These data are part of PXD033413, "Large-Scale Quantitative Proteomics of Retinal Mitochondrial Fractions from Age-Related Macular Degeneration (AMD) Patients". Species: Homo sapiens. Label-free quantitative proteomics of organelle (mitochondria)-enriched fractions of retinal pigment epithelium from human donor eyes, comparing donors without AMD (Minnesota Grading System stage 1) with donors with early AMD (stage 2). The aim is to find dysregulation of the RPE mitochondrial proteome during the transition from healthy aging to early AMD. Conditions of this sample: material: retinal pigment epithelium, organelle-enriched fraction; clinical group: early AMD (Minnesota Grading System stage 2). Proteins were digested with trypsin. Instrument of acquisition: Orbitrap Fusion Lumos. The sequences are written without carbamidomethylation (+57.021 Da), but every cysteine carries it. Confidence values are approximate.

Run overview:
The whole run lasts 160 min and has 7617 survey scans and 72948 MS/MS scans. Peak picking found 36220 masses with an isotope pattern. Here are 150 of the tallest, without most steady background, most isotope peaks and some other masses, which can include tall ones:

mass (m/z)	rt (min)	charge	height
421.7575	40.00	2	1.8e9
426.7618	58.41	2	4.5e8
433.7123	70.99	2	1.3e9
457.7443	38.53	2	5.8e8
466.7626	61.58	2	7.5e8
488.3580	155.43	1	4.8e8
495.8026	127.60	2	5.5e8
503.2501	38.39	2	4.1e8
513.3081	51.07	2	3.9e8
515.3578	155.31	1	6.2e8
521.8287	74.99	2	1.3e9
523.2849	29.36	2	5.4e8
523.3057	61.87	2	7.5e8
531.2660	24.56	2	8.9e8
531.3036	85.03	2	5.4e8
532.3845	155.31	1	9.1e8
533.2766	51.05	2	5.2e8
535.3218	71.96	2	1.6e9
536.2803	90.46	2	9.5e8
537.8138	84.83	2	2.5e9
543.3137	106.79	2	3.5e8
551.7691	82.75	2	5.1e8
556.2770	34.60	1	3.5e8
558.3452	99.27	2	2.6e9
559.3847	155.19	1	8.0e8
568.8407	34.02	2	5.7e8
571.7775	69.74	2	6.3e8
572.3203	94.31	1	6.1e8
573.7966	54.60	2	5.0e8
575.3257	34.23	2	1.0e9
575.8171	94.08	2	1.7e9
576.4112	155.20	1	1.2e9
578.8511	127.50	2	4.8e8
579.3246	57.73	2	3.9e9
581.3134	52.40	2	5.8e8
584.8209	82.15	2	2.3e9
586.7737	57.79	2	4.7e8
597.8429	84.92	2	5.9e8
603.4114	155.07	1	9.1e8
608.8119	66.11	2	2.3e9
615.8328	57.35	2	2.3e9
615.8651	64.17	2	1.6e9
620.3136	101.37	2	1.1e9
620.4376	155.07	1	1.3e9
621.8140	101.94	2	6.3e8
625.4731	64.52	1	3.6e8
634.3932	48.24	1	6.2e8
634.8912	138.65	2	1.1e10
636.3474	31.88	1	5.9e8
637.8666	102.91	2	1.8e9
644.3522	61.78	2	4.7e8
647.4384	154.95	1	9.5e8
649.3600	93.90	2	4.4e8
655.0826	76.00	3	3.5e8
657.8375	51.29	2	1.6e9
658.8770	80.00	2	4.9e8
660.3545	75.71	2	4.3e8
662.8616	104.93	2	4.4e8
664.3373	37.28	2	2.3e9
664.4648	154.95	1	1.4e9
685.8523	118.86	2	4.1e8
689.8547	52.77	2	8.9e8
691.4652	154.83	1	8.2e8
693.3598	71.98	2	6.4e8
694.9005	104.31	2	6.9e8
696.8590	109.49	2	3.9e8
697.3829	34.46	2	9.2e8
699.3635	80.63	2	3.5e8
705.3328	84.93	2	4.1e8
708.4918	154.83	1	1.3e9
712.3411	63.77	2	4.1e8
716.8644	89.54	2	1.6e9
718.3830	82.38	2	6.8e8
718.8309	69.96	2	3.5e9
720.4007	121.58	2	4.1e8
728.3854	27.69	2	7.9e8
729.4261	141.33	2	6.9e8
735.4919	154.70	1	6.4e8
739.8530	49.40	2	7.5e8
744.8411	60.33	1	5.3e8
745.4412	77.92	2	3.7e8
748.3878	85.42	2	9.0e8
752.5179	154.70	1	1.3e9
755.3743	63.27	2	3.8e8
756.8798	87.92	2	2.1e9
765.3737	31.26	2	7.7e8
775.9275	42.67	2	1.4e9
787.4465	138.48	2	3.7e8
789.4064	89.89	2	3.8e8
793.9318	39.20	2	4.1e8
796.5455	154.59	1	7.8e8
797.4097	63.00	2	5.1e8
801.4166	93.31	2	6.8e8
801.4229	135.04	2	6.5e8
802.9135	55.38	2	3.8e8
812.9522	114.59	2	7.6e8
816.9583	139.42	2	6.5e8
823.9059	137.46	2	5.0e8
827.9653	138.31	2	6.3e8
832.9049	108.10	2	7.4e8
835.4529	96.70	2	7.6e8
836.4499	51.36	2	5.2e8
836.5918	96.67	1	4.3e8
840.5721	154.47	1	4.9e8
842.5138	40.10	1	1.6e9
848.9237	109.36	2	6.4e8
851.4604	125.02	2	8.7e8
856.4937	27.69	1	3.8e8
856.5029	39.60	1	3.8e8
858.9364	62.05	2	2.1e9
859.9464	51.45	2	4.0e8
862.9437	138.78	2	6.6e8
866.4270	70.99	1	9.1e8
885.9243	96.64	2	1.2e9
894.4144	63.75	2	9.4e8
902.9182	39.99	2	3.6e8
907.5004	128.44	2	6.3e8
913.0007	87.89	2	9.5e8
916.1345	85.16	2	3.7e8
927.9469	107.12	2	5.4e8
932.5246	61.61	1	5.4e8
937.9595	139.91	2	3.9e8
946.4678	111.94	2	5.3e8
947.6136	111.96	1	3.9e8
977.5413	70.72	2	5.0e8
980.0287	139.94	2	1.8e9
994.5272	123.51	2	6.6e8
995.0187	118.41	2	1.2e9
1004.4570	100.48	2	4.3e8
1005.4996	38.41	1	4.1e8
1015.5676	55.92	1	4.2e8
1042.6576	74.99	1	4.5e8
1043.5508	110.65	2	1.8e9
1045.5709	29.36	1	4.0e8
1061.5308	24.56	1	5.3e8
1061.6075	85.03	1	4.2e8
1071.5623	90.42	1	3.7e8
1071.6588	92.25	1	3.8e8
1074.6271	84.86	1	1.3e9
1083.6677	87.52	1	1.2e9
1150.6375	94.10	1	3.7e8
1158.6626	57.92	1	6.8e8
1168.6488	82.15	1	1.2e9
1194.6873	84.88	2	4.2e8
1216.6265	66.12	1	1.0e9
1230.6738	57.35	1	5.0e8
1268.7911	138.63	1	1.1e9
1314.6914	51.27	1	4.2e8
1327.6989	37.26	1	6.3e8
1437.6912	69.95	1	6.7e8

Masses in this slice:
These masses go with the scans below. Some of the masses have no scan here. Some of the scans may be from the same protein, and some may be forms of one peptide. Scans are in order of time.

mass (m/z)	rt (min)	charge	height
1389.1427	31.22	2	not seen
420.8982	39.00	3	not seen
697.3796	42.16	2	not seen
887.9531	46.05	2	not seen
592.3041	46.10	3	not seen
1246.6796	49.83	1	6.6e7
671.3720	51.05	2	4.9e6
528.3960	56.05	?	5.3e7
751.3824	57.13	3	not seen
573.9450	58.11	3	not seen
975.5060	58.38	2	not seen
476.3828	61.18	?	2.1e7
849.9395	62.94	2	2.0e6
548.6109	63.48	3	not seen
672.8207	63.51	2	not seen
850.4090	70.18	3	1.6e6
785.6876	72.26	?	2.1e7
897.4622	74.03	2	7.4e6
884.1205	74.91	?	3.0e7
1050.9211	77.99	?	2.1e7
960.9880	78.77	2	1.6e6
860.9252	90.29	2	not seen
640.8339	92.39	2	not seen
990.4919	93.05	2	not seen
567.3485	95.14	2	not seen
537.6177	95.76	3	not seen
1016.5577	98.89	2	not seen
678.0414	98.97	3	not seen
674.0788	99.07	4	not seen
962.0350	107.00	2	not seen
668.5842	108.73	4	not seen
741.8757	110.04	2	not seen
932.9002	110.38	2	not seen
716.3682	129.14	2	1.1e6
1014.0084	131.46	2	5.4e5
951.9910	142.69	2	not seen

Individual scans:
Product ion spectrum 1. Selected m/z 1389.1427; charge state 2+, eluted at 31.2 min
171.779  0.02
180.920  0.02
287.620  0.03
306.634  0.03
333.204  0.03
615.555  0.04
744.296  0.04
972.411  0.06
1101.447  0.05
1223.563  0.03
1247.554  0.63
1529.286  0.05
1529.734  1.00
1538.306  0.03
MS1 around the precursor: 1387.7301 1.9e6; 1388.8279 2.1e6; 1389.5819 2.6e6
Peak assignments: no assignments
Suggested sequence: unknown

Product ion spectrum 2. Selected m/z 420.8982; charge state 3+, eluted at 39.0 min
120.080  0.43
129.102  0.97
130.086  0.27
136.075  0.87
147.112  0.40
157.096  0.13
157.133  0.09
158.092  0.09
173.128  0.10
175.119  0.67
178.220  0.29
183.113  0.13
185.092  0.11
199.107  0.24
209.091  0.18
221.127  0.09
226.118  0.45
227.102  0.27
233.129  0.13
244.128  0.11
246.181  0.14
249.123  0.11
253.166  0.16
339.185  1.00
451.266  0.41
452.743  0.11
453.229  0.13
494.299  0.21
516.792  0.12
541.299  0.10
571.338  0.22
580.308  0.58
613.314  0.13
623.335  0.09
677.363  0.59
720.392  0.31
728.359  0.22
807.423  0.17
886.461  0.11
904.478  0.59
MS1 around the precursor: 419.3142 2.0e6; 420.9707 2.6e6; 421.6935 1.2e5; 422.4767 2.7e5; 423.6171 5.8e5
Peak assignments: immonium F 120.080, y1-H2O 129.102, y1-NH3 130.086, y1 147.112, y2 246.181, y8++ 452.743, y4 494.299, y9++ 516.792, b5 541.299, y5 623.335, y6 720.392, y7 807.423, y8-H2O 886.461, y8 904.478
Suggested sequence: LDKPSPETFVK 99%

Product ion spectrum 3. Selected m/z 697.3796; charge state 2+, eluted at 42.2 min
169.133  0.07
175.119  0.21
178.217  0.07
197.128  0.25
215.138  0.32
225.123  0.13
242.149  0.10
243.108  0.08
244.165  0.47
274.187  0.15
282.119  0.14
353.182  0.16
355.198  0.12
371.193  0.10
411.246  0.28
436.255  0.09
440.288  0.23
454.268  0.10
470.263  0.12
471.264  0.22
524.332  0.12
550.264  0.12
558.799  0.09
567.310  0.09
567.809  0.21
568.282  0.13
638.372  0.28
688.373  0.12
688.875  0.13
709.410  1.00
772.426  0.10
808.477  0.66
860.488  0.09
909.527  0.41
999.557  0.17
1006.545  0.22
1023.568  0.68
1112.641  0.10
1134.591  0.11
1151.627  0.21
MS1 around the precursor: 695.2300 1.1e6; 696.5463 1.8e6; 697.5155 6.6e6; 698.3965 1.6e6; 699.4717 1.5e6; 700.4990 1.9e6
Peak assignments: y1 175.119, a2 215.138, b2-H2O 225.123, internal LQ 242.149, internal QN 243.108, y2 274.187, b3-H2O 353.182, b3 371.193, y3 411.246, y4 524.332, y10-H2O++ 567.310, y10-NH3++ 567.809, y5 638.372, precursor-H2O++ 688.373, precursor-H2O++ 13C 688.875, y6 709.410, y7 808.477, y8 909.527, y9-NH3 1006.545, y9 1023.568, y10-NH3 1134.591, y10 1151.627
Suggested sequence: ELQNTVANLHVR 99%

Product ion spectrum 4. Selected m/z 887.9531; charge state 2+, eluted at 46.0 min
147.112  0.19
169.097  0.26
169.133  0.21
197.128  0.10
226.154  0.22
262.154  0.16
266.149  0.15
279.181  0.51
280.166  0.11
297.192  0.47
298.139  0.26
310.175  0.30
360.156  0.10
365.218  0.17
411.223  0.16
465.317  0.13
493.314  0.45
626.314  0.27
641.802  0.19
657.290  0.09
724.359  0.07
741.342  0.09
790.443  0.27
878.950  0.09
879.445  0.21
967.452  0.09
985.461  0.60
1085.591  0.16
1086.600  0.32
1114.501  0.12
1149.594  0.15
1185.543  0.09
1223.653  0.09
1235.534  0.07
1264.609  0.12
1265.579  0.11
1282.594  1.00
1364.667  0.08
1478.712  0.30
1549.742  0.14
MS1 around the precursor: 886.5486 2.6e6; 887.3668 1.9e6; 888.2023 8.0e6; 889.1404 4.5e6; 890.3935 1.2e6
Peak assignments: y1 147.112, internal PA 169.097, internal PV-CO 169.133, internal PV 197.128, b2 226.154, internal PAP 266.149, b3-H2O 279.181, b3-NH3 280.166, b3 297.192, internal PAE 298.139, y2 310.175, internal PFD 360.156, internal PAPV 365.218, y3 411.223, a5 465.317, b5 493.314, y5 626.314, y11++ 641.802, internal PAEPFD 657.290, b14-H2O++ 724.359, y6 741.342, b8 790.443, precursor-H2O++ 878.950, precursor-NH3++ 879.445, y8-H2O 967.452, y8 985.461, y9 1114.501, b11 1149.594, y10 1185.543, y11-NH3 1265.579, y11 1282.594, b13 1364.667, y13 1478.712, y14 1549.742
Suggested sequence: KPAPVPAEPFDNTTYK 99%

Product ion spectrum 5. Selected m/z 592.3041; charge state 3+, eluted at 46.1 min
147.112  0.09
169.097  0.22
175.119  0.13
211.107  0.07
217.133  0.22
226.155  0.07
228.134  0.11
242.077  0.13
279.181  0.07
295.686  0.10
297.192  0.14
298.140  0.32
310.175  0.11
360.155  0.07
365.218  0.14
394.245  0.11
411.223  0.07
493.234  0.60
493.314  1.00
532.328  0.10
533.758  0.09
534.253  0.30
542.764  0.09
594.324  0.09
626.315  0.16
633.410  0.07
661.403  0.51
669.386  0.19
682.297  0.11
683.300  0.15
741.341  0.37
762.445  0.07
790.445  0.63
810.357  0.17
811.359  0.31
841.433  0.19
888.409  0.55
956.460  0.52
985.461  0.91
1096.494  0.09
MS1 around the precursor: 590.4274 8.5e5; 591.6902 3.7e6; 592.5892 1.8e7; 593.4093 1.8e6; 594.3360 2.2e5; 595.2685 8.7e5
The same neutral mass as scan 4, at another charge and at about the same time. The peaks in common include that scan's b5, b8, y1, y2, y3, y5, y6 and y8.
Peak assignments: y1 147.112, internal PA 169.097, b2 226.155, b3-H2O 279.181, b6++ 295.686, b3 297.192, internal PAE 298.140, y2 310.175, internal PFD 360.155, internal PAPV 365.218, b4 394.245, y3 411.223, y8++ 493.234, b5 493.314, y5 626.315, a7 633.410, b7 661.403, y6 741.341, a8 762.445, b8 790.445, y7 888.409, y8 985.461, y9-H2O 1096.494
Suggested sequence: KPAPVPAEPFDNTTYK 99%

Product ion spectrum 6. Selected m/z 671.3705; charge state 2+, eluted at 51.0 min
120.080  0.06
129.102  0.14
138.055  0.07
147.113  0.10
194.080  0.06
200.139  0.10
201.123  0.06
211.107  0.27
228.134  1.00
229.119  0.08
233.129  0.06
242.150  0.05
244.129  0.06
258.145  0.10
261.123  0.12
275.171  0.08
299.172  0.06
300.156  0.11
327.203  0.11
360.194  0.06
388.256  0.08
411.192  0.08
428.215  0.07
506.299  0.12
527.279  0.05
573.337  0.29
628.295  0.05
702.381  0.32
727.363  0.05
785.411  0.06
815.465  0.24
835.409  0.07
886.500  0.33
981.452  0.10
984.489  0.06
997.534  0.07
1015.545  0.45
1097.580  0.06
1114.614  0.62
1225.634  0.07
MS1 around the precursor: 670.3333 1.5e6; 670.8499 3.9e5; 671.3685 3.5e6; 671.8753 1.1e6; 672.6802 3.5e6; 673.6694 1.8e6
Peak assignments: y1-H2O 129.102, y1 147.113, a2 200.139, internal VE-CO 201.123, b2-NH3 211.107, b2 228.134, internal VE 229.119, internal LQ 242.150, y2-NH3 258.145, y2 275.171, internal GGAL 299.172, internal VEA 300.156, b3 327.203, y3 388.256, internal QVEA 428.215, b5 527.279, y6 573.337, y7 702.381, y8 815.465, y9 886.500, y10-H2O 997.534, y10 1015.545, y11-NH3 1097.580, y11 1114.614, y12-NH3 1225.634
Suggested sequence: VQVEAIEGGALQK 99%

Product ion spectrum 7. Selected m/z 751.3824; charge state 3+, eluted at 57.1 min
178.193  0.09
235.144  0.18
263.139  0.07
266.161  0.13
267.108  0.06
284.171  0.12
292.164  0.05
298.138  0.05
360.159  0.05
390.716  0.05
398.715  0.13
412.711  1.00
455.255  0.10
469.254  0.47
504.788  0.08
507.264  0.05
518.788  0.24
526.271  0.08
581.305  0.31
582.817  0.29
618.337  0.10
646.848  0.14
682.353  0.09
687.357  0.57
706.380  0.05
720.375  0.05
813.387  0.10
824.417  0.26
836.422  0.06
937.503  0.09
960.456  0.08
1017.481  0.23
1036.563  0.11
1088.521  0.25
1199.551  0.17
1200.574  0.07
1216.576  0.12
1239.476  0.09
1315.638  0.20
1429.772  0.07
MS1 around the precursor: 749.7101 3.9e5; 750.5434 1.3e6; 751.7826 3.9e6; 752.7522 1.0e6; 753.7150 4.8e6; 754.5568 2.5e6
Peak assignments: y2-H2O 266.161, internal EH 267.108, y2 284.171, internal PAE 298.138, b7++ 412.711, b8++ 469.254, b9++ 518.788, y5 581.305, b10++ 582.817, b11++ 618.337, b12++ 646.848, y6 682.353, b6 687.357, b13++ 720.375, y7 813.387, b7 824.417, b15++ 836.422, b8 937.503, y8 960.456, y9 1017.481, b9 1036.563, y10 1088.521, y11-NH3 1199.551, y11 1216.576, y12 1315.638
Suggested sequence: RFPSAQHLVQAGFMTPAEHK 99%

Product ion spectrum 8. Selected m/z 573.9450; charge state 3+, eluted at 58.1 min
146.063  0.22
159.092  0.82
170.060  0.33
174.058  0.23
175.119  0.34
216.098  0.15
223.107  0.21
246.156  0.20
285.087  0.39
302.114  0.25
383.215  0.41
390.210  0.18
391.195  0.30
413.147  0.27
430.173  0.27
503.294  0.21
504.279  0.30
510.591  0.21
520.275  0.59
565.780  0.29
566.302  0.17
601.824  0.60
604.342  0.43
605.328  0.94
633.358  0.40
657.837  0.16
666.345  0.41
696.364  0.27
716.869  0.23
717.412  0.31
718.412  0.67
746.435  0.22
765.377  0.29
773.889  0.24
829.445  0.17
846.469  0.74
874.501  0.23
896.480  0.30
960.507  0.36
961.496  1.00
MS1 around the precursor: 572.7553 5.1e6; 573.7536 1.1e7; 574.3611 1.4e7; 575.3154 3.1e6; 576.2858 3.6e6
Peak assignments: a1 146.063, b1 174.058, y1 175.119, y2 246.156, y3 383.215, y4 520.275, y9++ 566.302, y10++ 601.824, y5 633.358, y11-NH3++ 657.837, y11++ 666.345, y12++ 716.869, y6 746.435, y13-NH3++ 765.377, y13++ 773.889, y7 874.501
Suggested sequence: [+42.0106]-MNTEAEQQLLHHAR 99%

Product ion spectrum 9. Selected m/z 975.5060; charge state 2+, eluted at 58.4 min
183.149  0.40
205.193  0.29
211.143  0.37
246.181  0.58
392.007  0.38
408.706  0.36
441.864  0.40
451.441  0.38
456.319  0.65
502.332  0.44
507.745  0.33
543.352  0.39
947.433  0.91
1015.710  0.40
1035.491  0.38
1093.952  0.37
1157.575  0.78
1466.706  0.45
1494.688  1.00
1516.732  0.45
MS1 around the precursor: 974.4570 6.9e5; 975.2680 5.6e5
Peak assignments: internal PL-CO 183.149, internal PL 211.143, y2 246.181, y4 456.319, y5 543.352, b9 947.433, b11 1157.575, a14 1466.706, b14 1494.688
Suggested sequence: RSSQGATQMPLYSSPIVK 90%

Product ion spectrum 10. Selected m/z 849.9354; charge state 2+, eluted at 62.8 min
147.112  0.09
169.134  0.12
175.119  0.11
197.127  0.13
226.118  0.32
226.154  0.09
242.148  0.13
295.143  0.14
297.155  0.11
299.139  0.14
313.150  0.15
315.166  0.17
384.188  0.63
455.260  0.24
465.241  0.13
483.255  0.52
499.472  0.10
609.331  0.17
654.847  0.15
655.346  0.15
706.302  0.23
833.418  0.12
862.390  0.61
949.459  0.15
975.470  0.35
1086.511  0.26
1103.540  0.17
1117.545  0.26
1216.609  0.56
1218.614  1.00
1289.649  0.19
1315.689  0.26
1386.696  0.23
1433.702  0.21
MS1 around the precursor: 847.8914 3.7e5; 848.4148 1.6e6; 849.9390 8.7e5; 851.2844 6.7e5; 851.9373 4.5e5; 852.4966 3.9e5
Peak assignments: y1 147.112, internal PQ 226.118, internal LQ 242.148, b3-H2O 295.143, internal PQA 297.155, b3 313.150, b4 384.188, a5 455.260, b5-H2O 465.241, b5 483.255, y6 706.302, y8 862.390, y9 975.470, y10-NH3 1086.511, y10 1103.540, y11 1216.609, y12 1315.689
Suggested sequence: SPQAVLQLGVNNEDSK 99%

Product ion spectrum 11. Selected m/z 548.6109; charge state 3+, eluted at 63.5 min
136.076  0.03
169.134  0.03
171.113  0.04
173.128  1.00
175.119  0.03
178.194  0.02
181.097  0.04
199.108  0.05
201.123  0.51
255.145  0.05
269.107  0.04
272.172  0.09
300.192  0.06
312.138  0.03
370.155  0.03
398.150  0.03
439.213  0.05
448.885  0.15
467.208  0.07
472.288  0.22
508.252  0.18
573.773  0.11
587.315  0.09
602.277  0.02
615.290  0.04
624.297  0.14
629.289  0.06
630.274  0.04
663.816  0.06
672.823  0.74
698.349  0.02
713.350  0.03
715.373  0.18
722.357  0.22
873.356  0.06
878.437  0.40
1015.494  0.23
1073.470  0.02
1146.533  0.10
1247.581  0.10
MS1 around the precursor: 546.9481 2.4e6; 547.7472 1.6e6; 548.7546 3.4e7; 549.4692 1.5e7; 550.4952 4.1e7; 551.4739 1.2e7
Peak assignments: immonium Y 136.076, internal PT-CO 171.113, a2 173.128, y1 175.119, internal PT-H2O 181.097, internal PT 199.108, b2 201.123, y2-NH3 255.145, internal MH 269.107, y2 272.172, b3 300.192, internal TMH 370.155, y11+++ 448.885, internal PTMH 467.208, y4 472.288, y8++ 508.252, y9++ 573.773, y5 587.315, y10-H2O++ 615.290, y10++ 624.297, internal PTMHY 630.274, y11-H2O++ 663.816, y11++ 672.823, y6-NH3 698.349, y12-H2O++ 713.350, y6 715.373, y12++ 722.357, y7 878.437, y8 1015.494, y9 1146.533, y10 1247.581
Suggested sequence: SIVPTMHYQDSLPR 99%

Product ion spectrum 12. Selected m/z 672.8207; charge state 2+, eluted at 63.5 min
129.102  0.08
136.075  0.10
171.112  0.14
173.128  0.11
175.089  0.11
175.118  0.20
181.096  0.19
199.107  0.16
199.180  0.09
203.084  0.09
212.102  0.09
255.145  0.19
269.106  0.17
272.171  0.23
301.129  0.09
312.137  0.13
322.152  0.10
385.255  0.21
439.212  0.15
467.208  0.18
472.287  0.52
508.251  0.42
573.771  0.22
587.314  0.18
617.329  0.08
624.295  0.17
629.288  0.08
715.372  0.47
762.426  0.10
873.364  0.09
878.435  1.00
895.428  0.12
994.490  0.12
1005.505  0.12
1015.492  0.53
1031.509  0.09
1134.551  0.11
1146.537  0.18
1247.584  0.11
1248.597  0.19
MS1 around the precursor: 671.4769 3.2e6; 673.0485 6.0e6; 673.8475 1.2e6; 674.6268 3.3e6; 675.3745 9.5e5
Against scan 11, the neutral mass is about 299.18 Da lighter. The peaks in common include that scan's y6, y7, y8, y8++, y9, y9++, y10 and y10++.
Peak assignments: immonium Y 136.075, a2 171.112, y1 175.118, b2-H2O 181.096, b2 199.107, y2-NH3 255.145, internal MH 269.106, y2 272.171, internal HY 301.129, b3-H2O 312.137, y3 385.255, a4 439.212, b4 467.208, y4 472.287, y8++ 508.251, y9++ 573.771, y5 587.314, y10++ 624.295, y6 715.372, y7 878.435, y8 1015.492, y9 1146.537, y10 1247.584
Suggested sequence: PTMHYQDSLPR 99%

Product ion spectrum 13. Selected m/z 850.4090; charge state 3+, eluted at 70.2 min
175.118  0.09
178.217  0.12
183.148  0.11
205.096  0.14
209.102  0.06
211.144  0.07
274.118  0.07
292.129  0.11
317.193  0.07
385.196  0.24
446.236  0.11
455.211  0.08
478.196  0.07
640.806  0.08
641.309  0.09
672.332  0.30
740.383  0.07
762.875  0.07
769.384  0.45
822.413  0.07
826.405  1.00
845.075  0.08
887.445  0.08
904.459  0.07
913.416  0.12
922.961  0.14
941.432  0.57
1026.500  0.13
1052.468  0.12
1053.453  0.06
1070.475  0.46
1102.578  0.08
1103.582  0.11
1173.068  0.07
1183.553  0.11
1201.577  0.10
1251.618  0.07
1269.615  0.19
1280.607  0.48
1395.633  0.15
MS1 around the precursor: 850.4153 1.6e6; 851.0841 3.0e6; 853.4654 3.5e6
Peak assignments: y1 175.118, internal PL-CO 183.148, b2 205.096, internal AH 209.102, internal PL 211.144, b3-H2O 274.118, b3 292.129, y3 317.193, y7++ 385.196, y4 446.236, internal DPLE 455.211, b5 478.196, y12++ 640.806, y12++ 13C 641.309, y6 672.332, b14++ 740.383, y7 769.384, y8 826.405, y16++ 887.445, b9 913.416, y17++ 922.961, y9 941.432, b10 1026.500, y10-H2O 1052.468, y10-NH3 1053.453, y10 1070.475, y22++ 1173.068, y11 1183.553, y23++ 1201.577, b12-H2O 1251.618, b12 1269.615, y12 1280.607, y13 1395.633
Suggested sequence: FGSADNIAHLKDPLEDGPPEEAAR 99%

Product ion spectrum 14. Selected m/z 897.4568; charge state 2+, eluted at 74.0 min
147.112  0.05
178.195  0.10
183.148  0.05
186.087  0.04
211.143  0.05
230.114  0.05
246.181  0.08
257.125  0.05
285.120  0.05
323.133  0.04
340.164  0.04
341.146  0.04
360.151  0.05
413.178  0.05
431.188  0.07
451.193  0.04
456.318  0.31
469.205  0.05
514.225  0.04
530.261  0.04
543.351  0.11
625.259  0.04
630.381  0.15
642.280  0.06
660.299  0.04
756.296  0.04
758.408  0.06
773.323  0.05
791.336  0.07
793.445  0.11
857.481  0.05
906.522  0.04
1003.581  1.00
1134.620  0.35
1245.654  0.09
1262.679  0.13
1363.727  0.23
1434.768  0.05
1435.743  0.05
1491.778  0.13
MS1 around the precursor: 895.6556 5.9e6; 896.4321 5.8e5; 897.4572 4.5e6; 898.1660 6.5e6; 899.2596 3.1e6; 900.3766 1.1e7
Relative to scan 9, the neutral mass is about 156.10 Da lighter. Recurring here: that scan's y2, y4 and y5. Moved by the same mass: that scan's b9 to 791.336 (b8 here).
Peak assignments: y1 147.112, internal PL-CO 183.148, internal QG 186.087, internal PL 211.143, internal TQ 230.114, y2 246.181, internal QGA 257.125, b3-H2O 285.120, b4 360.151, b5-H2O 413.178, b5 431.188, y4 456.318, b6-H2O 514.225, y5 543.351, y6 630.381, b7-H2O 642.280, b7 660.299, b8-H2O 773.323, b8 791.336, y7 793.445, y8 906.522, y9 1003.581, y10 1134.620, y11-NH3 1245.654, y11 1262.679, y12 1363.727, y13 1434.768, y14 1491.778
Suggested sequence: SSQGATQMPLYSSPIVK 99%

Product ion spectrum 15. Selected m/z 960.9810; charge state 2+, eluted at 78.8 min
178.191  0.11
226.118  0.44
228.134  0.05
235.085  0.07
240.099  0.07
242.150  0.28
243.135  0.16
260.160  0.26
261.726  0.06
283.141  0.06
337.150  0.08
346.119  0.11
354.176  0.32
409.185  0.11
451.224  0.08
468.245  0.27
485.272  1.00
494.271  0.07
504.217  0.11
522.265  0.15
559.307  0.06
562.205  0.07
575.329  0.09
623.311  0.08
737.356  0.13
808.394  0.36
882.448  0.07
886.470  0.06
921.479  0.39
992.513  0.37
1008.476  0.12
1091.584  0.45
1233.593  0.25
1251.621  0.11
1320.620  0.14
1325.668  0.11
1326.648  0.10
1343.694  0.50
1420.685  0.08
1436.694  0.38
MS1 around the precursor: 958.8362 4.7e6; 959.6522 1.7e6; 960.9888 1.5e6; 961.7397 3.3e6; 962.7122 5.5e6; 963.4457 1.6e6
Peak assignments: internal QP 226.118, y2-H2O 242.150, y2-NH3 243.135, y2 260.160, internal GQP 283.141, internal CGQ 346.119, internal QPQ 354.176, b4 409.185, y4-NH3 468.245, y4 485.272, a5 494.271, b5 522.265, b6 623.311, b7 737.356, b8 808.394, b9 921.479, b10 992.513, b11 1091.584, b12-H2O 1233.593, b12 1251.621, b14 1436.694
Suggested sequence: GVDHLTNAIAVCGQPQQL 99%

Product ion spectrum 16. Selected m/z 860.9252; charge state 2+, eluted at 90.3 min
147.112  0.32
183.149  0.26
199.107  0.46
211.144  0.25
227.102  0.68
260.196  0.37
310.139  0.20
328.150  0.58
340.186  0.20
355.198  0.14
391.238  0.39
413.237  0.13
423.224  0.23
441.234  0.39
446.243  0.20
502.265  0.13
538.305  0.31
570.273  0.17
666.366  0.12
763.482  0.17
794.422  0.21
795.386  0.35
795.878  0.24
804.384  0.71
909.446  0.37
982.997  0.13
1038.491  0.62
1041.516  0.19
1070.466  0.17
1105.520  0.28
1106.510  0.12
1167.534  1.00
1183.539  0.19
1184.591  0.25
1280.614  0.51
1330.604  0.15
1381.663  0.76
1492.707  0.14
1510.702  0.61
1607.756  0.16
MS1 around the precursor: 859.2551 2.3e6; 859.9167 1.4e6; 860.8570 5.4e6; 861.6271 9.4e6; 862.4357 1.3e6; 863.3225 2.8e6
Peak assignments: y1 147.112, a2 183.149, internal PE-CO 199.107, b2 211.144, internal PE 227.102, y2 260.196, internal PET-H2O 310.139, internal PET 328.150, b3 340.186, y3 391.238, a4 413.237, b4-H2O 423.224, b4 441.234, y4 538.305, internal PETLE 570.273, y5 666.366, y6 794.422, y13-H2O++ 795.386, y13-NH3++ 795.878, y13++ 804.384, y7 909.446, y8 1038.491, y9 1167.534, b10 1183.539, y10 1280.614, b11 1330.604, y11 1381.663, y12-H2O 1492.707, y12 1510.702, y13 1607.756
Suggested sequence: IPETLEEDQQFMLK 99%

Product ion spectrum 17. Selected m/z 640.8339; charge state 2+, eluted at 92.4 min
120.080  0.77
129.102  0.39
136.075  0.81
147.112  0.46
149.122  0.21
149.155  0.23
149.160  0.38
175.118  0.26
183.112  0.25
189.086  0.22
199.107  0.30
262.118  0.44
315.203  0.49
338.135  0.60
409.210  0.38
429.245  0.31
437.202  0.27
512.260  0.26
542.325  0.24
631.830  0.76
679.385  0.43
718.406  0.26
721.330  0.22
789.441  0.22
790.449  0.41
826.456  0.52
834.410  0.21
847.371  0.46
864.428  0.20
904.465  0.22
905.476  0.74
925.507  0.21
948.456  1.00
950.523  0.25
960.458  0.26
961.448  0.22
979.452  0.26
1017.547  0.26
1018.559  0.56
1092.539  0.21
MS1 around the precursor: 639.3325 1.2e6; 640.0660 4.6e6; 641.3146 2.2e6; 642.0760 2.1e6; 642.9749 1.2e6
Peak assignments: immonium F 120.080, y1-H2O 129.102, y1 147.112, a2 199.107, y3 315.203, b3-H2O 338.135, y4 429.245, b4-H2O 437.202, internal FHLN 512.260, y5 542.325, precursor-H2O++ 631.830, y6 679.385, b6-H2O 721.330, y7 826.456, b7-H2O 834.410, b8-H2O 948.456
Suggested sequence: EPEVFHLNPAK 99%

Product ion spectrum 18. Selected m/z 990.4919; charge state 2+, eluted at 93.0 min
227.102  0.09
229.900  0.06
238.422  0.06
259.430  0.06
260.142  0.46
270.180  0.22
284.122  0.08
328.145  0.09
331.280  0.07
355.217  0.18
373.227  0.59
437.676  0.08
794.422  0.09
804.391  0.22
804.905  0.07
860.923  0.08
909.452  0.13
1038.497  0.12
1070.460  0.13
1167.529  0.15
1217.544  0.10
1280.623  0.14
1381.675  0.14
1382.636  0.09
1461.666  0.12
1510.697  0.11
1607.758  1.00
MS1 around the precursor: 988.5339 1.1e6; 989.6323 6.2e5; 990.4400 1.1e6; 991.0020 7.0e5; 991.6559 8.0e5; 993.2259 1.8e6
Relative to scan 16, this peptide measures about 259.13 Da heavier. The peaks in common include scan 16's y7, y8, y9, y10, y11, y12, y13 and y13++.
Peak assignments: internal PE 227.102, b2 260.142, b3-H2O 355.217, b3 373.227, y6 794.422, y13++ 804.391, y14++ 860.923, y7 909.452, y8 1038.497, y9 1167.529, y10 1280.623, y11 1381.675, y12 1510.697, y13 1607.758
Suggested sequence: MKIPETLEEDQQFMLK 99%

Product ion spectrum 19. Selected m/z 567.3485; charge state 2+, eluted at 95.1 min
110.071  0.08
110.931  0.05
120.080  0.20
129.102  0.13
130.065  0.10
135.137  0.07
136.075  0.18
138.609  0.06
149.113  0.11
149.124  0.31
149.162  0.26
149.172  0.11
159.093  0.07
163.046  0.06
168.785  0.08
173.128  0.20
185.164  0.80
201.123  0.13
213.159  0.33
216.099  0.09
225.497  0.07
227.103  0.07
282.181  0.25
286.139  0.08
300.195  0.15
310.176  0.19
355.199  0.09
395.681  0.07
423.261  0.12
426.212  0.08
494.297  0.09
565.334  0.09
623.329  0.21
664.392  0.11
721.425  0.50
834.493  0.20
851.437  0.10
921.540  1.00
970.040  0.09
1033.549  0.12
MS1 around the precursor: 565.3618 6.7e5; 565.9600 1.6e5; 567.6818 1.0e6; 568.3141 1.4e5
Peak assignments: y1-H2O 129.102, immonium Y 136.075, internal LS-CO 173.128, a2 185.164, internal LS 201.123, b2 213.159, b3-H2O 282.181, b3 300.195, y2 310.176, y3 423.261, y4 494.297, y5 565.334, y7 721.425, y9 921.540
Suggested sequence: VLSLGVAALYK 99%

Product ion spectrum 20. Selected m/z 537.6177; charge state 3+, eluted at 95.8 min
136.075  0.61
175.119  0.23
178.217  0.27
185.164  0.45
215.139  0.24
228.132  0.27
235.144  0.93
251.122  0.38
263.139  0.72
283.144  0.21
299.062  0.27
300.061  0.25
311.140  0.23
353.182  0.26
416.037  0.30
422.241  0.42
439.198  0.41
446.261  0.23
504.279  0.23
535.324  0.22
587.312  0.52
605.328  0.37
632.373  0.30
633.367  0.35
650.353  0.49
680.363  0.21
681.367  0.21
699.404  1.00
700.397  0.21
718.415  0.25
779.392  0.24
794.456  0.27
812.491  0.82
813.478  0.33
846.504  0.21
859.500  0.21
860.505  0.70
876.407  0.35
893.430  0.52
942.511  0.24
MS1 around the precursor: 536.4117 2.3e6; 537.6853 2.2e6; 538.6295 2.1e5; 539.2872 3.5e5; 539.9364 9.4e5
Peak assignments: y3 422.241, b4 504.279, y4 535.324, b5-H2O 587.312, b5 605.328, y5 650.353, b6-H2O 700.397, b6 718.415, y6 779.392, y7-NH3 876.407, y7 893.430
Suggested sequence: KLFDTLNEDLFQK 99%

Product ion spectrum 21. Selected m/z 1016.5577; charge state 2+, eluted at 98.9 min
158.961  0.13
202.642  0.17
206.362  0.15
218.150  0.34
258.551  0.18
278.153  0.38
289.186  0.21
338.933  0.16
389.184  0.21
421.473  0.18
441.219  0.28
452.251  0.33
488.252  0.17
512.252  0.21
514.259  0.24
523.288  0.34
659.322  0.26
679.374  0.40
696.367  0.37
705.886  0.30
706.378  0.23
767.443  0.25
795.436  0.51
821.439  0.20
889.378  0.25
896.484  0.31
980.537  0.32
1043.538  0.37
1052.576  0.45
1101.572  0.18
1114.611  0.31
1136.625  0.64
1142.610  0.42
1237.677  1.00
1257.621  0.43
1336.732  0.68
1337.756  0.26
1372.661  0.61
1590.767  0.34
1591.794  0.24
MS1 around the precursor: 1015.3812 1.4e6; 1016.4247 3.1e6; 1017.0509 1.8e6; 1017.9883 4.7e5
Peak assignments: y2 218.150, y3 289.186, y4 452.251, y5 523.288, y7 679.374, b6 696.367, b14++ 705.886, a7 767.443, b7 795.436, b8 896.484, y10 980.537, b10 1052.576, y12 1136.625, y13 1237.677, y14 1336.732
Suggested sequence: KGFSYLVTGVTTVGVAYAAK 99%

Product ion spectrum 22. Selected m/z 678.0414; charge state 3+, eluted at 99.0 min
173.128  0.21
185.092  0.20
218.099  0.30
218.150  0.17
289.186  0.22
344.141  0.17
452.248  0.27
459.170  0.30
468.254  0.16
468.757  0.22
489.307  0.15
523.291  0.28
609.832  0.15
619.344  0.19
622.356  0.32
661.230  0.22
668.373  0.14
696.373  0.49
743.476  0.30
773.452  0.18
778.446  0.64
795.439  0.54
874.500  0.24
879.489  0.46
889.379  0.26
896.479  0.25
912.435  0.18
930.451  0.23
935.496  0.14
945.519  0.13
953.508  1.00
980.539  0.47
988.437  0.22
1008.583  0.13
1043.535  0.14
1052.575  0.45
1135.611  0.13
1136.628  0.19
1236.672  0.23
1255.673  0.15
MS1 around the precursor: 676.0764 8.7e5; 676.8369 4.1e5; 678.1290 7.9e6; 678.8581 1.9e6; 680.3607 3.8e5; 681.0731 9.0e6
Same neutral mass as scan 21, in a different charge state and at about the same time. Shared peaks include scan 21's b8, b10, y2, y3, y4, y5, y10 and y12.
Peak assignments: y2 218.150, y3 289.186, y4 452.248, b9-H2O++ 468.254, y5 523.291, y13++ 619.344, y6 622.356, b13-H2O++ 668.373, b6 696.373, y8 778.446, b7 795.439, y9 879.489, b8 896.479, b9-H2O 935.496, b9 953.508, y10 980.539, b10 1052.575, b11-H2O 1135.611, y12 1136.628, b12-H2O 1236.672
Suggested sequence: KGFSYLVTGVTTVGVAYAAK 99%

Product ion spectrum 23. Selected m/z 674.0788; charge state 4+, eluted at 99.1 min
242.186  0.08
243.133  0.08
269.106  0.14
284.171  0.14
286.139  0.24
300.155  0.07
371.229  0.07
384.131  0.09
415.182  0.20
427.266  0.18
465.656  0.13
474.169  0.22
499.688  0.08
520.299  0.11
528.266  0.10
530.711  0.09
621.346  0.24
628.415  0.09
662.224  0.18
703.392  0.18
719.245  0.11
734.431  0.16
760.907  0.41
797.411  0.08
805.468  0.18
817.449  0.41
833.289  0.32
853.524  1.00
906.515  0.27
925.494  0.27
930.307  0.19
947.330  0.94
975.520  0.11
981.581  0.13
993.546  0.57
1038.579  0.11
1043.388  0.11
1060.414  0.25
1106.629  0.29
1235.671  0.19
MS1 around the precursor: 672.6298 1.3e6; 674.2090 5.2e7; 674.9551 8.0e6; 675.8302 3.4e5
Peak assignments: internal LE 243.133, b2 269.106, y2 284.171, internal LDG 286.139, internal GLE 300.155, b3 384.131, internal DGLE 415.182, b8-NH3++ 465.656, b8++ 474.169, y4 520.299, b9++ 530.711, y5 621.346, b5 662.224, y13++ 703.392, b6 719.245, y6 734.431, y14++ 760.907, y7 805.468, y15++ 817.449, b7 833.289, y8 906.515, b8-NH3 930.307, b8 947.330, y9 993.546, b9-NH3 1043.388, b9 1060.414, y10 1106.629, y11 1235.671
Suggested sequence: MHDYDGNNLLDGLELSTAITHVHK 99%
Probable second peptide in the scan: LKPEDITQIQPQQLVLR, charge 3, m/z 673.72; its peaks: b2 242.186, y5 628.415, y7 853.524, b8 925.494, y8 981.581, b9 1038.579

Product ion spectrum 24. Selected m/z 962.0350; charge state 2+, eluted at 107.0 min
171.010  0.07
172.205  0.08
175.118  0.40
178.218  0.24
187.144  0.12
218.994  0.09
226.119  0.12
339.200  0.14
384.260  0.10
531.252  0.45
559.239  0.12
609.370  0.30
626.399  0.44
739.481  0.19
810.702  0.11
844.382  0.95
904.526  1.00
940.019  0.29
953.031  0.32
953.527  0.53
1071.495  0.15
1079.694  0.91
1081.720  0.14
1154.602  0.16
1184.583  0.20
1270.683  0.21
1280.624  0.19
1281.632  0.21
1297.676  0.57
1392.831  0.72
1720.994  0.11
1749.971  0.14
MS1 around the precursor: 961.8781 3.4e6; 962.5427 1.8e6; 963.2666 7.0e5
Peak assignments: y1 175.118, internal PQ 226.119, internal IPQ 339.200, y3-NH3 384.260, b5 531.252, y5-NH3 609.370, y5 626.399, y6 739.481, b8 844.382, y16++ 904.526, precursor-H2O++ 953.031, precursor-NH3++ 953.527, b10 1071.495, y9 1079.694, b11 1184.583, b12 1297.676, y12 1392.831
Suggested sequence: DATSRPTDNILIPQLIR 90%

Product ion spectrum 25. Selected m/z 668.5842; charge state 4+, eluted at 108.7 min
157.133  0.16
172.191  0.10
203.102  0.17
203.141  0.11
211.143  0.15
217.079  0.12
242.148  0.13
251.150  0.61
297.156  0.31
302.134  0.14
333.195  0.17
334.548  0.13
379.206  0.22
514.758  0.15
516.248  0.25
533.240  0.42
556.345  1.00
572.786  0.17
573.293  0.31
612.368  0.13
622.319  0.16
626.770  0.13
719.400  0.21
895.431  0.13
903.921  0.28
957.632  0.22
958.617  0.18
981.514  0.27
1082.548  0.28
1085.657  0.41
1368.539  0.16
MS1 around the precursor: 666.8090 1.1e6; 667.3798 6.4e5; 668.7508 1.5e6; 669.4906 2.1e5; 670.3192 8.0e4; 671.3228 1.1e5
Peak assignments: a2 203.102, internal PAQ 297.156, b3 302.134, b9++ 516.248, y5 556.345, b10++ 572.786, b11++ 622.319, y6 719.400, y8 981.514, y9 1082.548
Suggested sequence: TEALN[+0.9840]HHNLLVCSVTDFYPAQIK 45%; else TEALNHHN[+0.9840]LLVCSVTDFYPAQIK 40%
These differ only in where the modification sits.

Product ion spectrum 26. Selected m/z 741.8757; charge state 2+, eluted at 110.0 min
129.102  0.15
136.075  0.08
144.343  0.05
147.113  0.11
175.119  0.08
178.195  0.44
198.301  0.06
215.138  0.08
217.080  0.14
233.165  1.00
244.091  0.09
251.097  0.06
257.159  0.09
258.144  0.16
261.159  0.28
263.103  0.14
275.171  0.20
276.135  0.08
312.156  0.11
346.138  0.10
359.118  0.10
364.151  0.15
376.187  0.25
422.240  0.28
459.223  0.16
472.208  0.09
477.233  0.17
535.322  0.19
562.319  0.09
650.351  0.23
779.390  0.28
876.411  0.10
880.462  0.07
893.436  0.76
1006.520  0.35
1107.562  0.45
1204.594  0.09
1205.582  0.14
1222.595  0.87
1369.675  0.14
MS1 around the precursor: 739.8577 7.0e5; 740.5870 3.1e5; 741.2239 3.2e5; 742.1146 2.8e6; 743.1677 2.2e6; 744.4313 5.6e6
Compared with scan 20, this peptide measures about 128.09 Da lighter. Shared peaks include scan 20's y3, y4, y5, y6 and y7. Moved by the same mass: that scan's b4 to 376.187 (b3 here), b5 to 477.233 (b4 here).
Peak assignments: y1-H2O 129.102, y1 147.113, internal TL 215.138, internal DT 217.080, a2 233.165, internal NE 244.091, y2-H2O 257.159, y2-NH3 258.144, b2 261.159, internal FD 263.103, y2 275.171, internal FQ 276.135, internal FDT-H2O 346.138, internal NED 359.118, internal FDT 364.151, b3 376.187, y3 422.240, b4-H2O 459.223, b4 477.233, y4 535.322, y5 650.351, y6 779.390, y7-NH3 876.411, y7 893.436, y8 1006.520, y9 1107.562, y10-H2O 1204.594, y10 1222.595, y11 1369.675
Suggested sequence: LFDTLNEDLFQK 99%

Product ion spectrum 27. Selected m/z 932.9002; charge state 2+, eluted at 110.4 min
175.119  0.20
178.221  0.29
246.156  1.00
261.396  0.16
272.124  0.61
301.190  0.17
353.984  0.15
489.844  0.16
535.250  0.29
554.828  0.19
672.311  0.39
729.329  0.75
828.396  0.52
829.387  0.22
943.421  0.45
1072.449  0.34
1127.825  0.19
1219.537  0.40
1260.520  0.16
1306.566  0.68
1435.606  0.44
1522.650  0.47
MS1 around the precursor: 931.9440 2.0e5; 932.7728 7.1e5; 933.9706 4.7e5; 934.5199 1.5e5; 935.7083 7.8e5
Peak assignments: y1 175.119, y2 246.156, b3 272.124, y5 535.250, y6 672.311, y7 729.329, y8 828.396, y9 943.421, y11 1219.537, y12 1306.566, y13 1435.606, y14 1522.650
Suggested sequence: GVDASESFEDVGHSSDAR 99%

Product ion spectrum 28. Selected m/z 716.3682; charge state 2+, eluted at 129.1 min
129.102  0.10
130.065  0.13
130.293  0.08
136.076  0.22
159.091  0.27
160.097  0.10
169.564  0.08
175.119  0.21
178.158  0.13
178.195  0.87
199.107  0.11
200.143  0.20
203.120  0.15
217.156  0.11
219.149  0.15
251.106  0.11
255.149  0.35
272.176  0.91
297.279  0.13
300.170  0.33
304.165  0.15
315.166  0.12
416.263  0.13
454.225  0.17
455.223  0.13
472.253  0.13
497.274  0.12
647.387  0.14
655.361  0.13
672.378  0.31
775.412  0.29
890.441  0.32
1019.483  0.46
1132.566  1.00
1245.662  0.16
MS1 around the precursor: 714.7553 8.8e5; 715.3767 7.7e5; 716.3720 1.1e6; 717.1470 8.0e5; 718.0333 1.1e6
Peak assignments: immonium W 159.091, y1 175.119, a2 272.176, b2 300.170, y4 416.263, y7 775.412, y8 890.441, y9 1019.483, y10 1132.566, y11 1245.662
Suggested sequence: WLLEDEMVGALR 99%

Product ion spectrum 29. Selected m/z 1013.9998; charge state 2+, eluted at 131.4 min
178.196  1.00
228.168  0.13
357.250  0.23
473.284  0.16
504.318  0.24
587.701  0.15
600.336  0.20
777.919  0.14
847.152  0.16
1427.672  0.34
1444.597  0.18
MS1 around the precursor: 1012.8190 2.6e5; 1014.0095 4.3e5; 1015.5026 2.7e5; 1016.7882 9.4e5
Peak assignments: b2 228.168, y3 357.250, y4 504.318, b6 600.336, y11 1427.672
Suggested sequence: KVDSAVFCLCLDDFPIK 90%

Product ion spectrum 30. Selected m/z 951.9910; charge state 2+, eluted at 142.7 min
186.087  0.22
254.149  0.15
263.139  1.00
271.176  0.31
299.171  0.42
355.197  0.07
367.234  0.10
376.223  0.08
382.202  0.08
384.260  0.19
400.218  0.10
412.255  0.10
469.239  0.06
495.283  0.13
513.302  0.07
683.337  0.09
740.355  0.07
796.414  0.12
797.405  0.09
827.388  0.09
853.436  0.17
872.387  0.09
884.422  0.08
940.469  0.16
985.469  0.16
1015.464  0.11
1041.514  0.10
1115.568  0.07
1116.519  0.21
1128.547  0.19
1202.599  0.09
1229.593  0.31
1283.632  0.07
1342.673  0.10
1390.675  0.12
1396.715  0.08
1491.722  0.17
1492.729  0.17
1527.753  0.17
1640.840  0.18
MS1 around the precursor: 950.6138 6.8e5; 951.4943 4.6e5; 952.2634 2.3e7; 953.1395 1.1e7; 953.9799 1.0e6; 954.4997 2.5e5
Peak assignments: b3 186.087, y2 263.139, a4 271.176, b4 299.171, y3 376.223, a5 384.260, b5 412.255, b6 513.302, y10 1115.568, y11 1202.599, b14 1283.632, y13 1390.675, b15 1396.715, y14 1491.722, y14 13C 1492.729, b16 1527.753, b17 1640.840
Suggested sequence: GGALLTSTSGPGFHLMLPF 99%

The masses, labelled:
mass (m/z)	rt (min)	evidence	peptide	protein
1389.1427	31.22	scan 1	unassigned	-
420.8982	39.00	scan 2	LDKPSPETFVK	HSD17B12
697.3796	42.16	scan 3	ELQNTVANLHVR	SCAMP2
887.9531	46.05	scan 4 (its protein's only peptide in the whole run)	KPAPVPAEPFDNTTYK	NDUFV3 (rests on one peptide)
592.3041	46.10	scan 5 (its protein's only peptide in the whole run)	KPAPVPAEPFDNTTYK	NDUFV3 (rests on one peptide)
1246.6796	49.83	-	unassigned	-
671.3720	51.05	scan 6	VQVEAIEGGALQK	SIL1
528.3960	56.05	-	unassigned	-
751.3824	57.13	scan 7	RFPSAQHLVQAGFMTPAEHK	BEST1
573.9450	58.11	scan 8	[+42.0106]-MNTEAEQQLLHHAR	OSBPL1A
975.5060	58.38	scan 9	RSSQGATQMPLYSSPIVK	LIPE
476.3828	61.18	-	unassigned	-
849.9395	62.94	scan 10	SPQAVLQLGVNNEDSK	COMMD10
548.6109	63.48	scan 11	SIVPTMHYQDSLPR	CPT2
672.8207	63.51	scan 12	PTMHYQDSLPR	CPT2
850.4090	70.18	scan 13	FGSADNIAHLKDPLEDGPPEEAAR	TMCC2
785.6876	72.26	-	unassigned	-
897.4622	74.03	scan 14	SSQGATQMPLYSSPIVK	LIPE
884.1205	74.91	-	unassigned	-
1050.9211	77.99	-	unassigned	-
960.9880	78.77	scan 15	GVDHLTNAIAVCGQPQQL	TOMM20
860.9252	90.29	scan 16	IPETLEEDQQFMLK	SEC63
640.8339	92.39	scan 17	EPEVFHLNPAK	CPT2
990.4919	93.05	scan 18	MKIPETLEEDQQFMLK	SEC63
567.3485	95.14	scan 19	VLSLGVAALYK	COX6C
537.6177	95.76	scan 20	KLFDTLNEDLFQK	HSPA13
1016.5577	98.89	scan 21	KGFSYLVTGVTTVGVAYAAK	UQCRFS1 (or a close relative)
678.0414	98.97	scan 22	KGFSYLVTGVTTVGVAYAAK	UQCRFS1 (or a close relative)
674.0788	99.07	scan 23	MHDYDGNNLLDGLELSTAITHVHK	MCFD2
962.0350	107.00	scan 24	DATSRPTDNILIPQLIR	SEC63
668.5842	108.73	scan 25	TEALN[+0.9840]HHNLLVCSVTDFYPAQIK (site uncertain)	HLA-DQB1 (or a close relative)
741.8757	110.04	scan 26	LFDTLNEDLFQK	HSPA13
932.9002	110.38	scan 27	GVDASESFEDVGHSSDAR	CYB5B
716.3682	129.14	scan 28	WLLEDEMVGALR	SZT2
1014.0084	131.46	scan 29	KVDSAVFCLCLDDFPIK	CPT2
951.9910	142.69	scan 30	GGALLTSTSGPGFHLMLPF	ERLIN2

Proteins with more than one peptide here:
- Scans 9 and 14: 2 peptides of Hormone-sensitive lipase (LIPE, Q05469). These scans cover residues 949-966 of its 1076 residues.
- Scans 11, 12, 17 and 29: 4 peptides of Carnitine O-palmitoyltransferase 2, mitochondrial (CPT2, P23786). These scans cover residues 38-51, 172-182 and 317-333 of its 658 residues.
- Scans 16, 18 and 24: 3 peptides of Translocation protein SEC63 homolog (SEC63, Q9UGP8). These scans cover residues 263-279 and 312-327 of its 760 residues.
- Scans 20 and 26: 2 peptides of Heat shock 70 kDa protein 13 (HSPA13, P48723). These scans cover residues 368-380 of its 471 residues.